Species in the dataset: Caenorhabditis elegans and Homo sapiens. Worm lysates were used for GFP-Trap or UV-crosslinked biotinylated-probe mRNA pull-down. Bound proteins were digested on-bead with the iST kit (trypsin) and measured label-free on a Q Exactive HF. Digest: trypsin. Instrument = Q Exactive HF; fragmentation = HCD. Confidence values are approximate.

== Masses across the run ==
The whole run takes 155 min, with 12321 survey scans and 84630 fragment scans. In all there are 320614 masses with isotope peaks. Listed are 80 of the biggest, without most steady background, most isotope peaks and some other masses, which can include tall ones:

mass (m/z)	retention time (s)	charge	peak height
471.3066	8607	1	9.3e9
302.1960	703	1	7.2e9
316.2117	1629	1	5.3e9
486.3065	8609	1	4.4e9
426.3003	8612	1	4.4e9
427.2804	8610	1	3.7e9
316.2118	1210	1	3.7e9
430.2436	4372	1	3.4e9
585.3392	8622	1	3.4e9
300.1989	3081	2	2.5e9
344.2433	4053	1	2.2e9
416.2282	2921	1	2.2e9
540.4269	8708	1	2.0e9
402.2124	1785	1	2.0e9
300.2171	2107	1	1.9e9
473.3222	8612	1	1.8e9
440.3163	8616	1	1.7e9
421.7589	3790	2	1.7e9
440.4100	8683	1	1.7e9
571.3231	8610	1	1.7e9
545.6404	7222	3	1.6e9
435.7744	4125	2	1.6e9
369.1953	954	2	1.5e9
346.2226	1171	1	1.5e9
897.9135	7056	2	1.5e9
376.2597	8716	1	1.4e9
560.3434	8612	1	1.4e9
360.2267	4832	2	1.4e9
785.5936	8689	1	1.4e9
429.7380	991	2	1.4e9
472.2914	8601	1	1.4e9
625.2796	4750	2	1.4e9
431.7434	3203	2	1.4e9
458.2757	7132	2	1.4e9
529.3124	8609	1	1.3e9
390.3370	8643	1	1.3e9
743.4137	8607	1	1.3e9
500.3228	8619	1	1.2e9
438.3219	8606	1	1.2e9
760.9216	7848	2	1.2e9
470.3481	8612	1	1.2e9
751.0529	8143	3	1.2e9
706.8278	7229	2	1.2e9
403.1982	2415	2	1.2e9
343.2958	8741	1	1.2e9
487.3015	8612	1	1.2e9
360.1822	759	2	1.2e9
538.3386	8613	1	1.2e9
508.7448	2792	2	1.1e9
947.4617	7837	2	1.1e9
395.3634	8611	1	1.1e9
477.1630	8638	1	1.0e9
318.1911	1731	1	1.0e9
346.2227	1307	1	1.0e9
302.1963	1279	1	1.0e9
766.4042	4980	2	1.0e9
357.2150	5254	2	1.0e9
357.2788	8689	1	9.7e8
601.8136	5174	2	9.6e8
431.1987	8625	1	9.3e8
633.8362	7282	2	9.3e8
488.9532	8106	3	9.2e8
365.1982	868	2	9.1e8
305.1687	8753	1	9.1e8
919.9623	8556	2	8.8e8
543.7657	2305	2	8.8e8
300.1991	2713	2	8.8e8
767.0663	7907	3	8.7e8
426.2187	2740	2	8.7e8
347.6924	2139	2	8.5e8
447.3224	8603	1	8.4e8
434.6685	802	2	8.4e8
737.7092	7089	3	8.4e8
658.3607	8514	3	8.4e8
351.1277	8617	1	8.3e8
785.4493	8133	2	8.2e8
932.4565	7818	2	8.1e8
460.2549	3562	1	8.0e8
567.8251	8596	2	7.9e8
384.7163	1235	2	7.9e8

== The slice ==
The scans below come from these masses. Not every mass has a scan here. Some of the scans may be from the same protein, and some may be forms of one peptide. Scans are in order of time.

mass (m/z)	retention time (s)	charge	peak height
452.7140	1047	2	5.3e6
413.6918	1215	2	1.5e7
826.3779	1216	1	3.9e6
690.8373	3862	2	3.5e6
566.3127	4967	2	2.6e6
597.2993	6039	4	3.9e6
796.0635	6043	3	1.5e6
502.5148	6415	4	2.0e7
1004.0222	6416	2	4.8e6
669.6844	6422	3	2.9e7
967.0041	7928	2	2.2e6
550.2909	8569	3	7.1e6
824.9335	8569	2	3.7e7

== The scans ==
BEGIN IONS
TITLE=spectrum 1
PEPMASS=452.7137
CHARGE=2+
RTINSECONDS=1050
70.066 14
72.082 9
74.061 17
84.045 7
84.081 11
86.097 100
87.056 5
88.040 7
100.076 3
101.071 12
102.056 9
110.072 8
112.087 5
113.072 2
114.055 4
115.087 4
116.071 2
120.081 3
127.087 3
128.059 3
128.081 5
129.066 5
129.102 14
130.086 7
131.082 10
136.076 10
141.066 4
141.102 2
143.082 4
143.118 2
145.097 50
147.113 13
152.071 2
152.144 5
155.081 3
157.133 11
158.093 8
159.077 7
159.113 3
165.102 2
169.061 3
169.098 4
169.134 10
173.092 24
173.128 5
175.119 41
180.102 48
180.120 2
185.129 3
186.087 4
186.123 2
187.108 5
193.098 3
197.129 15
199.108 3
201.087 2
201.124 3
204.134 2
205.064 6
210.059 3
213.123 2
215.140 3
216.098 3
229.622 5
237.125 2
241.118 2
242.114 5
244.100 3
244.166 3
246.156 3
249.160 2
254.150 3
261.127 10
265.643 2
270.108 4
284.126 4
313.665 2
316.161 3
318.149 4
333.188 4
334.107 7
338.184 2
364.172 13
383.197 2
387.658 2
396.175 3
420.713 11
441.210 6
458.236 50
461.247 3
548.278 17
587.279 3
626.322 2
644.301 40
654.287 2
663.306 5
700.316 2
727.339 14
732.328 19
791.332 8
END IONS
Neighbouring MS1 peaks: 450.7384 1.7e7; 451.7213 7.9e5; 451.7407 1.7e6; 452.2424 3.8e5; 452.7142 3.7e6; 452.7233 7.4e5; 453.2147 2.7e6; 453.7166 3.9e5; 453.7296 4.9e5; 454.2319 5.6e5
Best match: IM[Oxidation]GEPADR (high)
Protein: Neprilysin (nep-22, Q22763)
Matched peaks:
L/I immonium	86.097
y4+	458.236
y1+	175.119
y6+	644.301
b2-CH4SO+	197.129
P immonium	70.066
y7-CH4SO+	727.339
y7-CH4SO++	364.172
parent-CH4SO++	420.713
b2+	261.127
E immonium	102.056
y1-NH3+	158.093
y7+	791.332
E-H2O immonium	84.045
M[Oxidation]GE internal	334.107
D immonium	88.040
y4-NH3+	441.210
R-NH3 immonium	112.087
y4++	229.622
GEP internal	284.126
b3+	318.149
y7++	396.175
y5+	587.279
b3-CH4SO+	254.150
y7-NH3++	387.658

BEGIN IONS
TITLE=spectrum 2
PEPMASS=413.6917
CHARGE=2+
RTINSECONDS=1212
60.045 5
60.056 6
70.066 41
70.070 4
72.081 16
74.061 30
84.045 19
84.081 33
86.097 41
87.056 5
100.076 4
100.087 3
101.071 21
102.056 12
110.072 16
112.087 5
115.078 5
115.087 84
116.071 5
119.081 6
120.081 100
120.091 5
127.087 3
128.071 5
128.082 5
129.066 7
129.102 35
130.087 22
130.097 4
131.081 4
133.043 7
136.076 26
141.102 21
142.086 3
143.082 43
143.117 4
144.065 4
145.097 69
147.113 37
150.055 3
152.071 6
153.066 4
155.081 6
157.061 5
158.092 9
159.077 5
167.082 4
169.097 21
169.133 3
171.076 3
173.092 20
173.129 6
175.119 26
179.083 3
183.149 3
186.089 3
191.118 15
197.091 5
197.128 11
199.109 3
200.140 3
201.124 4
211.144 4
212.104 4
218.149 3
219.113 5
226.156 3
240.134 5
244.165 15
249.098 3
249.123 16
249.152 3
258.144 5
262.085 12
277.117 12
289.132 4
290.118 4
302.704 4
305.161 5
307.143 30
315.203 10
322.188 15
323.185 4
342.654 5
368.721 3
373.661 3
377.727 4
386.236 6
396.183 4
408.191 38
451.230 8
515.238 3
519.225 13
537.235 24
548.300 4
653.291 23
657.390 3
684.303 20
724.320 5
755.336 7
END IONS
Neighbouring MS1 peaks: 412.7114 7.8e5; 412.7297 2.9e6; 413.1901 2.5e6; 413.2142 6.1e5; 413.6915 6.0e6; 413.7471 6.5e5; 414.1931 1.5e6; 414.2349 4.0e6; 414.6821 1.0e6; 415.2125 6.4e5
Best match: AAFETC[Carbamidomethyl]K (high)
Protein: Neprilysin (nep-22, Q22763)
Matched peaks:
F immonium	120.081
a2+	115.087
b2+	143.082
y3+	408.191
y1+	147.113
y1-H2O+	129.102
K-NH3 immonium	84.081
y2+	307.143
T immonium	74.061
y4+	537.235
y1-NH3+	130.087
y5+	684.303
E-H2O immonium	84.045
y4-H2O+	519.225
E immonium	102.056
C(cam) immonium	133.043
y6+	755.336
y5++	342.654
y2-NH3+	290.118
y2-H2O+	289.132

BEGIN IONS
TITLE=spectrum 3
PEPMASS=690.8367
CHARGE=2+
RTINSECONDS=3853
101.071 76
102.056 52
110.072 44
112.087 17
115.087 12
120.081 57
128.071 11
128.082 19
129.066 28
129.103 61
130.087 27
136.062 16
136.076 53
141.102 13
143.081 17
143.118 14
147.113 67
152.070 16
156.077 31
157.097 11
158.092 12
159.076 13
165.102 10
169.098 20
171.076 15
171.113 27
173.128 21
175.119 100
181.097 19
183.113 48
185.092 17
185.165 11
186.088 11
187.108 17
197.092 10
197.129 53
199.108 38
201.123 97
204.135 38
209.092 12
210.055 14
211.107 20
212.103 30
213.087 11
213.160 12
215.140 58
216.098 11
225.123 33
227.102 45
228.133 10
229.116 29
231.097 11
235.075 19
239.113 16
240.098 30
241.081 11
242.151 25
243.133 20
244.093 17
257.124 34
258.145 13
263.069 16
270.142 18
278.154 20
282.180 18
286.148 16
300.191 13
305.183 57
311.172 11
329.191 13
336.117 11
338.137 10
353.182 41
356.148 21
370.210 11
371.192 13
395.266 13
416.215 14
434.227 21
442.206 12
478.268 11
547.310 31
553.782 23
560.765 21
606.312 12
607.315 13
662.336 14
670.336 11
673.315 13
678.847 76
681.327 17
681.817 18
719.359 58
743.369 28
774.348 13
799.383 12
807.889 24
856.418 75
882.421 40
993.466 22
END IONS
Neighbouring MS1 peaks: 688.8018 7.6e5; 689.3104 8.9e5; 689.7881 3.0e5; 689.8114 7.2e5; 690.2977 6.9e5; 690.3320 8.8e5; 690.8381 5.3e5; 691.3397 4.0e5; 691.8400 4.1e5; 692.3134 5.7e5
Best match: ELQQYGDLETGK (high)
Protein: Glycosyl hydrolase family 63 C-terminal domain-containing protein (CELE_R03E9.2, Q21662)
Matched peaks:
Q immonium	101.071
y1+	147.113
y1-H2O+	129.103
a2+	215.140
y7+	719.359
y3+	305.183
Y immonium	136.076
a1+	102.056
b3-H2O+	353.182
y8+	882.421
y2+	204.135
b2-H2O+	225.123
y5+	547.310
y1-NH3+	130.087
y4+	434.227
y10-H2O++	560.765
b2+	243.133
y2-NH3+	187.108
y4-H2O+	416.215
y6+	662.336
b3+	371.192
LQQ internal	370.210
YGD internal	336.117

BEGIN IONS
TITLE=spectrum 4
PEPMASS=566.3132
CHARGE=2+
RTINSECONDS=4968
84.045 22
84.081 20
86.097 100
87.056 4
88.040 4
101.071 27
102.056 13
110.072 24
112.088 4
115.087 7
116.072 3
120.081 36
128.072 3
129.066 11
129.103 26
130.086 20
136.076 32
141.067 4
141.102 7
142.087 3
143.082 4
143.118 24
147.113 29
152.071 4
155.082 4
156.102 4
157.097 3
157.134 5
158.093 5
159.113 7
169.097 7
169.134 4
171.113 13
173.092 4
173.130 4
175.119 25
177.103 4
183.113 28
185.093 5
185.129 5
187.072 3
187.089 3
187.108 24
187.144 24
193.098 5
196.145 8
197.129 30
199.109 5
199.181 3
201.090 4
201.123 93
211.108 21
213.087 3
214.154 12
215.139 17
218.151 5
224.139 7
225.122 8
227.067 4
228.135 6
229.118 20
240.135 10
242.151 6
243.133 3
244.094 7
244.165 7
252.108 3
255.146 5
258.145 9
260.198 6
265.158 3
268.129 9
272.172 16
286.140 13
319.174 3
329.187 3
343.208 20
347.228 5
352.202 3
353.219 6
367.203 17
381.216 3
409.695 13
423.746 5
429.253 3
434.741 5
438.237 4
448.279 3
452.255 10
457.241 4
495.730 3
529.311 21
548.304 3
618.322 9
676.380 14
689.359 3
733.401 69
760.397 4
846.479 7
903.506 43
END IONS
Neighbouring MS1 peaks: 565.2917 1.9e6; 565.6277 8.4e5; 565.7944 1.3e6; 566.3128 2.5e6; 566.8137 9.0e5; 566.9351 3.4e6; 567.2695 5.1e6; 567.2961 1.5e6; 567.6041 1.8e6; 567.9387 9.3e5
Best match: EVGLGFK[Carboxymethyl]APR (medium)
Protein: Small ribosomal subunit protein uS17 (rps-11, Q20206), if the peptide is right
Matched peaks:
L/I immonium	86.097
a2+	201.123
y6+	733.401
y8+	903.506
F immonium	120.081
VG-CO internal	129.103
y1+	175.119
GL-CO internal	143.118
E-H2O immonium	84.045
b2-H2O+	211.108
y4+	529.311
b2+	229.118
y3+	343.208
y6++	367.203
y2+	272.172
y5+	676.380
a1+	102.056
b3+	286.140
GL internal	171.113
y8++	452.255
b3-H2O+	268.129
a3+	258.145
y7+	846.479
AP-CO internal	141.102
AP internal	169.097
GLG internal	228.135
y7++	423.746
y2-NH3+	255.146
y1-NH3+	158.093
b5-H2O+	438.237
R-NH3 immonium	112.088
b4-H2O+	381.216
VG internal	157.097

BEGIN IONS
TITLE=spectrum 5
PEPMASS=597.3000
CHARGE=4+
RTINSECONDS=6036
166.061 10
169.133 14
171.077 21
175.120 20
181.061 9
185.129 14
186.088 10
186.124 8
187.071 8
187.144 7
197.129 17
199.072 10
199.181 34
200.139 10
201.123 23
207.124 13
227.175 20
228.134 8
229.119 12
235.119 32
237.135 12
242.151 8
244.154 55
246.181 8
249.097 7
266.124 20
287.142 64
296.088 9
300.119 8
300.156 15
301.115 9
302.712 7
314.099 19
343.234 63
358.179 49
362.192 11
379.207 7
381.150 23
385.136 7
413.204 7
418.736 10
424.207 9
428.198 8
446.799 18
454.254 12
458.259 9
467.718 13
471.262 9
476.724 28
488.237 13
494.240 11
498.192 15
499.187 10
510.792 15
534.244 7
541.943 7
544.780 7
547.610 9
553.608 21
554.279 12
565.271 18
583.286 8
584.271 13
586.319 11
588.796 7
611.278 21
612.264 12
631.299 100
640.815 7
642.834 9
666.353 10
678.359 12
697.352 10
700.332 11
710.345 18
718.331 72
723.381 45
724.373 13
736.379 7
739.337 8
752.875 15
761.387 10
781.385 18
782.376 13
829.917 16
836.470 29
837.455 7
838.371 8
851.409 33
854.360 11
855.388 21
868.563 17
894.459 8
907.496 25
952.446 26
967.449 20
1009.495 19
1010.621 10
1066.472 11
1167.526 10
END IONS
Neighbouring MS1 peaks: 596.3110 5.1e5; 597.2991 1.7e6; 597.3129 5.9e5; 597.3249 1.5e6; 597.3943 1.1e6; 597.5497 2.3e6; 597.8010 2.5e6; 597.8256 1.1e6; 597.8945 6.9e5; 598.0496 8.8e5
Best match: QSDANLVHQLLTNPHSPAQC[Carbamidomethyl]R (high)
Protein: Neprilysin (nep-22, Q22763)
Matched peaks:
y5+	631.299
y6+	718.331
y8++	476.724
y8+	952.446
b6-H2O+	611.278
y14+++	553.608
y7+	855.388
y1+	175.120
b3-NH3+	314.099
b7-H2O+	710.345
y14++	829.917
y13-NH3++	752.875
b5-H2O+	498.192
b9-H2O++	488.237
y19+++	724.373
y8-H2O++	467.718
y10++	584.271
b6-NH3+	612.264
y6-H2O+	700.332
y9+	1066.472
y10+	1167.526
b2-NH3+	199.072
y12++	697.352
b5-NH3+	499.187
y13++	761.387
DAN internal	301.115
b8-H2O++	424.207
y7++	428.198
y7-NH3+	838.371
y4+	534.244
HQL internal	379.207
b10-H2O++	544.780
b4-NH3+	385.136
y11++	640.815

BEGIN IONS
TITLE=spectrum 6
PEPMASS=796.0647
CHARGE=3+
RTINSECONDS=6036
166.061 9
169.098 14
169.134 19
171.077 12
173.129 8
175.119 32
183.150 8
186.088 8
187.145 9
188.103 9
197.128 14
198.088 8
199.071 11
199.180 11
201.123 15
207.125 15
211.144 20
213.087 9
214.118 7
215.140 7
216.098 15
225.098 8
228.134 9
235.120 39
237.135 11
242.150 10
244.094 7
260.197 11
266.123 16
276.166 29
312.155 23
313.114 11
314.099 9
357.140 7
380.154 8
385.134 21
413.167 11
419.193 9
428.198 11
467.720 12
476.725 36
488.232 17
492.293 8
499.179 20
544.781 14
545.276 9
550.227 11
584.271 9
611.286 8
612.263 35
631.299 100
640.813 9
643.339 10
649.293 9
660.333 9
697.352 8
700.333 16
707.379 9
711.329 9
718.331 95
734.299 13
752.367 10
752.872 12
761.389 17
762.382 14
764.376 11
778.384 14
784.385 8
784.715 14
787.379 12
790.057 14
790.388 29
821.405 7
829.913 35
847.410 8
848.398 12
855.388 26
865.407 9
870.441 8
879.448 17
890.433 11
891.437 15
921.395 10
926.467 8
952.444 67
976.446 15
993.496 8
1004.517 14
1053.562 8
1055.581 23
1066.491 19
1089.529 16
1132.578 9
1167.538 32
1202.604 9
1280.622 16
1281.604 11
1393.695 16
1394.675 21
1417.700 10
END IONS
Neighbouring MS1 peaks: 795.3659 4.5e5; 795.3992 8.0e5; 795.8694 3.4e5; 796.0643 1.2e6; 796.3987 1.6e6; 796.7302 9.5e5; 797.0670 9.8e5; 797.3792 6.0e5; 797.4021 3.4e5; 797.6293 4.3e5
Same neutral mass as scan 5, at another charge and at about the same time. Recurring here: scan 5's y8++, y9+, y10+, y10++, y11++, y12++, y13++ and y14++.
Best match: QSDANLVHQLLTNPHSPAQC[Carbamidomethyl]R (high)
Protein: Neprilysin (nep-22, Q22763)
Matched peaks:
y5+	631.299
y6+	718.331
y8+	952.444
PH internal	235.120
y8++	476.725
y14++	829.913
b6-NH3+	612.263
y1+	175.119
y10+	1167.538
parent-NH3+++	790.388
y7+	855.388
b4-NH3+	385.134
b5-NH3+	499.179
y9+	1066.491
b9-H2O++	488.232
y15++	879.448
y13++	761.389
b10-NH3+	1089.529
HQ internal	266.123
y11+	1280.622
y12+	1393.695
b2+	216.098
b9-NH3+	976.446
PH-CO internal	207.125
b10-H2O++	544.781
PA internal	169.098
parent-H2O+++	790.057
LT-H2O internal	197.128
y8-H2O++	467.720
b8-NH3+	848.398
y13-NH3++	752.872
y7++	428.198
VH internal	237.135
b3-H2O+	313.114
b2-NH3+	199.071
QL internal	242.150
b13-NH3+	1417.700
a2+	188.103
b7-NH3+	711.329
NL internal	228.134
y10++	584.271
LT-CO internal	187.145
y7-H2O++	419.193
b3-NH3+	314.099
y11++	640.813
b10-NH3++	545.276
y15-H2O++	870.441
b6-H2O+	611.286
b2-H2O+	198.088
HS internal	225.098
b8-H2O+	847.410
y12++	697.352
HQLL internal	492.293
AN internal	186.088
y14-NH3++	821.405
LT internal	215.140

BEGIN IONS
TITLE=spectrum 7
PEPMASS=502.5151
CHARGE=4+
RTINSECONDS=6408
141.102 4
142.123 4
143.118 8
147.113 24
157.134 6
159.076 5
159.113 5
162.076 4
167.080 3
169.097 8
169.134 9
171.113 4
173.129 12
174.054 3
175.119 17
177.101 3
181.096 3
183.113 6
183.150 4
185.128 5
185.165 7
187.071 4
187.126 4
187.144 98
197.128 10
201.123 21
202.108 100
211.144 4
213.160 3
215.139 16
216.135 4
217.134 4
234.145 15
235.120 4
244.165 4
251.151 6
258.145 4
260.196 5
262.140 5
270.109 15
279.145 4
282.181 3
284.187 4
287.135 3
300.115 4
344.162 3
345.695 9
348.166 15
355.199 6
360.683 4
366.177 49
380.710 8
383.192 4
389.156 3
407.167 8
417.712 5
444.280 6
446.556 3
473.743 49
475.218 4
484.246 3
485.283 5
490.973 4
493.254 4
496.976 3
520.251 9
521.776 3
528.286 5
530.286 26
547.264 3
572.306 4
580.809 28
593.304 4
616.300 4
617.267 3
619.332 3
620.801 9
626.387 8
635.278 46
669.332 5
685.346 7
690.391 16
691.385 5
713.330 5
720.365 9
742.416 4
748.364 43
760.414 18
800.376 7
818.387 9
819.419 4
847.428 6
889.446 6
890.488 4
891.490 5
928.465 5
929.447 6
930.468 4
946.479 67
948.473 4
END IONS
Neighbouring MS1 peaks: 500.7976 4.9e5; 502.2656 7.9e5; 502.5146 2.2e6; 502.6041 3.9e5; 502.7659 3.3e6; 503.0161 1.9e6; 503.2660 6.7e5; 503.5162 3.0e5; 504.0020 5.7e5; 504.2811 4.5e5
Best match: DIHPGDLVTIGEC[Carbamidomethyl]RPLSK (high)
Protein: Small ribosomal subunit protein uS17 (rps-11, Q20206)
Matched peaks:
TI-CO internal	187.144
y8+	946.479
y8++	473.743
b3+	366.177
b6+	635.278
b7+	748.364
y10++	580.809
y9++	530.286
y1+	147.113
a2+	201.123
y6+	760.414
TI internal	215.139
y2+	234.145
PGD internal	270.109
b3-H2O+	348.166
TI-H2O internal	197.128
a7+	720.365
b5+	520.251
IG-CO internal	143.118
y6++	380.710
HPGD internal	407.167
LV-CO internal	185.165
IH internal	251.151
y4+	444.280
y8-NH3+	929.447
b8+	847.428
y8-H2O+	928.465
GE-CO internal	159.076
b9-H2O+	930.468
HP internal	235.120
GE internal	187.071
y2-H2O+	216.135
PL-CO internal	183.150
IG internal	171.113
b9+	948.473
PGDL internal	383.192
PL internal	211.144
y9-NH3++	521.776
b6-H2O+	617.267
LV internal	213.160

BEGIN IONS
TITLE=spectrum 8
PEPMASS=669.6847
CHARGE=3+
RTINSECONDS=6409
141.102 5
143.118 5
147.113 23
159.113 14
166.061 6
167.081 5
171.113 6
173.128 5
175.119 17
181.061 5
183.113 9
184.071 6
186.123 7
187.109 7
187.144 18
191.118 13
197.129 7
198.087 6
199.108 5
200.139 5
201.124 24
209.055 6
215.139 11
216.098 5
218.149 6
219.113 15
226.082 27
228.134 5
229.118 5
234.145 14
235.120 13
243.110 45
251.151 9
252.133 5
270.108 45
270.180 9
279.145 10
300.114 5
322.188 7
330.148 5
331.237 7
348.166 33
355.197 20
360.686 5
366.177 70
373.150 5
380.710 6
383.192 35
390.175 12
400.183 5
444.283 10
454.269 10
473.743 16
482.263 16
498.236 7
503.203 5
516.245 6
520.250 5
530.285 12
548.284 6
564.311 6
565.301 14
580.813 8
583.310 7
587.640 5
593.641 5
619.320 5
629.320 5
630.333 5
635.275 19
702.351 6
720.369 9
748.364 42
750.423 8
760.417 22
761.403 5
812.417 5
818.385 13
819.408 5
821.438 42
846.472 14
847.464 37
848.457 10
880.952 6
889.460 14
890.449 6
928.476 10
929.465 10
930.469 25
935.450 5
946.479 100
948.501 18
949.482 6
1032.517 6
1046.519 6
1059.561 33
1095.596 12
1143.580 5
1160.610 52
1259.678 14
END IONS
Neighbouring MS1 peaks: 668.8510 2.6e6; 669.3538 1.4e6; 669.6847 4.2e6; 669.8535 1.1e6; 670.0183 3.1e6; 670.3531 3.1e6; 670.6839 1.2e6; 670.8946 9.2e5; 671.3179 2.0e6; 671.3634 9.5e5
The same neutral mass as scan 7, at another charge and at about the same time. The peaks in common include scan 7's y2+, y4+, y6+, y6++, y8+, y8++, y9++ and y10++.
Best match: DIHPGDLVTIGEC[Carbamidomethyl]RPLSK (high)
Protein: Small ribosomal subunit protein uS17 (rps-11, Q20206)
Matched peaks:
y8+	946.479
b3+	366.177
y10+	1160.610
PGD internal	270.108
y15++	821.438
b7+	748.364
PGDL internal	383.192
y9+	1059.561
b3-H2O+	348.166
b9-H2O+	930.469
a2+	201.124
y1+	147.113
y6+	760.417
b6+	635.275
TI-CO internal	187.144
PGDLV internal	482.263
y8++	473.743
y2+	234.145
y7+	889.460
y11+	1259.678
HP internal	235.120
y9++	530.285
TI internal	215.139
y4+	444.283
y8-H2O+	928.476
IH internal	251.151
a7+	720.369
y10++	580.813
TI-H2O internal	197.129
PGDLVT internal	583.310
y6++	380.710
IG internal	171.113
y16-H2O++	880.952
b5+	520.250
b2+	229.118
IG-CO internal	143.118
GEC[Carbamidomethyl]R internal	503.203
y10-NH3+	1143.580

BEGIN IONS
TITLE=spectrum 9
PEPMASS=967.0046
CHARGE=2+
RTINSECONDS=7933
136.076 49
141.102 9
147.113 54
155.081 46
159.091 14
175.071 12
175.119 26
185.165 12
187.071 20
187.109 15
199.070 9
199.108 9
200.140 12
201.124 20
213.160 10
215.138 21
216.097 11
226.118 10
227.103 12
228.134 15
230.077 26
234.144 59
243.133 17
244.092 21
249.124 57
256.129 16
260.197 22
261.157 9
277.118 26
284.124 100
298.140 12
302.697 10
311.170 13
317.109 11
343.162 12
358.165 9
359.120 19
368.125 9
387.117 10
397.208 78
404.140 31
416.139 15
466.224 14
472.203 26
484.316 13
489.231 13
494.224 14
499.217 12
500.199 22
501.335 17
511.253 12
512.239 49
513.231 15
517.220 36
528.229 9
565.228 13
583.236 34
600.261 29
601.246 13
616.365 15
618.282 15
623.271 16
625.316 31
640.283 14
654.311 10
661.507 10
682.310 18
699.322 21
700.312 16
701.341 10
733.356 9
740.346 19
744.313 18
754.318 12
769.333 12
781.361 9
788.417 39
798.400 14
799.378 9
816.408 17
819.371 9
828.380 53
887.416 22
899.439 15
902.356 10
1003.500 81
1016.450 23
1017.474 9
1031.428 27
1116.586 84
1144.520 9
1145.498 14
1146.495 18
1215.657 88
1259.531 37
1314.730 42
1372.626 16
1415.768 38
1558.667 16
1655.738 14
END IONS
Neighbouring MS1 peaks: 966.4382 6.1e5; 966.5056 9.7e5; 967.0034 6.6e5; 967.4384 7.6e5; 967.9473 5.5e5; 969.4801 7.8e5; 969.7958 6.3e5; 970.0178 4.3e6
Best match: SSDNLTVVISQGDDQILK picked at isotope +1 (high)
Protein: Glycosyl hydrolase family 63 C-terminal domain-containing protein (CELE_R03E9.2, Q21662)
Matched peaks:
y11+	1215.657
y10+	1116.586
y9+	1003.500
y1+	147.113
y12+	1314.730
y7+	788.417
y13+	1415.768
b5+	517.220
b4+	404.140
b6-H2O+	600.261
DDQI internal	472.203
b5-NH3+	500.199
y2+	260.197
b7-H2O+	699.322
DDQ internal	359.120
b8+	816.408
y4+	501.335
b7-NH3+	700.312
y8-NH3+	899.439
b6+	618.282
QGDD internal	416.139
y5+	616.365
b8-H2O+	798.400
b6-NH3+	601.246
a5+	489.231
y4-NH3+	484.316
b5-H2O+	499.217
DNL internal	343.162
b2+	175.071
SDN internal	317.109
b4-NH3+	387.117
b8-NH3+	799.378

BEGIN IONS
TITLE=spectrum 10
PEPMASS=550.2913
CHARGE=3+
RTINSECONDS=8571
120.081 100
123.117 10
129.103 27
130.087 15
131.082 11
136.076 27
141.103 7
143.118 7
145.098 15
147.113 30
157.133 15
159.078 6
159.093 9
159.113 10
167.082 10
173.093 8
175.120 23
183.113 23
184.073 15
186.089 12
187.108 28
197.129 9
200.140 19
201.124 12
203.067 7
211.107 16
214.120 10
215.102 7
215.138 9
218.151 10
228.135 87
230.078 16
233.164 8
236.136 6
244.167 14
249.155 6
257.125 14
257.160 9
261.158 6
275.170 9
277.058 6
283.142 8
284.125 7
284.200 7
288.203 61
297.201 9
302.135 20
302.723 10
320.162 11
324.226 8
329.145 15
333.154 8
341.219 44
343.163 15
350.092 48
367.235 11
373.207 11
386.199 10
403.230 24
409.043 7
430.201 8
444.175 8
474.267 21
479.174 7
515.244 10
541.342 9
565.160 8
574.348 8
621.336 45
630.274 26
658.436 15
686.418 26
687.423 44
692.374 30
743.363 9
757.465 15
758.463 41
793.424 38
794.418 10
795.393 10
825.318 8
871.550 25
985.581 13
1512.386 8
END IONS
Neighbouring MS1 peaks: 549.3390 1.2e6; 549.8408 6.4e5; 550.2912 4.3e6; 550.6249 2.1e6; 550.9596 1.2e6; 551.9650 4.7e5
Best match: VSDVNDLLTAFANAAK (high)
Protein: Neprilysin (nep-22, Q22763)
Matched peaks:
F immonium	120.081
y6+	621.336
y8+	793.424
y1+	147.113
y7+	692.374
b2+	187.108
y1-H2O+	129.103
b6+	630.274
y4+	403.230
y5+	474.267
b3+	302.135
y2-H2O+	200.140
y3++	145.098
y1-NH3+	130.087
DVN internal	329.145
NDL internal	343.163
ANA internal	257.125
y2-NH3+	201.124
TAF internal	320.162
y4-NH3+	386.199
a2+	159.113
b5+	515.244
y2+	218.151
b7+	743.363
FAN internal	333.154
DVND internal	444.175
b3-H2O+	284.125

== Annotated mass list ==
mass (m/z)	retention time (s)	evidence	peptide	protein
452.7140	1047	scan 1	IM[Oxidation]GEPADR	nep-22
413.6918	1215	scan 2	AAFETC[Carbamidomethyl]K	nep-22
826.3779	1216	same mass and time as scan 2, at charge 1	AAFETC[Carbamidomethyl]K	nep-22
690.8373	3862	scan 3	ELQQYGDLETGK	Glycosyl hydrolase family 63 C-terminal domain-containing protein (Q21662)
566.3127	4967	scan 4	EVGLGFK[Carboxymethyl]APR (uncertain)	rps-11, if the peptide is right
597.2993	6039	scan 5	QSDANLVHQLLTNPHSPAQC[Carbamidomethyl]R	nep-22
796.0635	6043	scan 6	QSDANLVHQLLTNPHSPAQC[Carbamidomethyl]R	nep-22
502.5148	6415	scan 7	DIHPGDLVTIGEC[Carbamidomethyl]RPLSK	rps-11
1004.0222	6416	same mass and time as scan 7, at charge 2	DIHPGDLVTIGEC[Carbamidomethyl]RPLSK	rps-11
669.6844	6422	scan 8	DIHPGDLVTIGEC[Carbamidomethyl]RPLSK	rps-11
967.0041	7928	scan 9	SSDNLTVVISQGDDQILK picked at isotope +1	Glycosyl hydrolase family 63 C-terminal domain-containing protein (Q21662)
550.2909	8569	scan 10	VSDVNDLLTAFANAAK	nep-22
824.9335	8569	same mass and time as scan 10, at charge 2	VSDVNDLLTAFANAAK	nep-22

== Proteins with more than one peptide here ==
- Scans 1, 2, 5, 6 and 10: 4 peptides of Neprilysin (nep-22, Q22763). These scans cover residues 148-154, 251-266, 555-562 and 741-761 of its 798 residues.
- Scans 3 and 9: 2 peptides of Glycosyl hydrolase family 63 C-terminal domain-containing protein (CELE_R03E9.2, Q21662). These scans cover residues 187-204 and 478-489 of its 619 residues.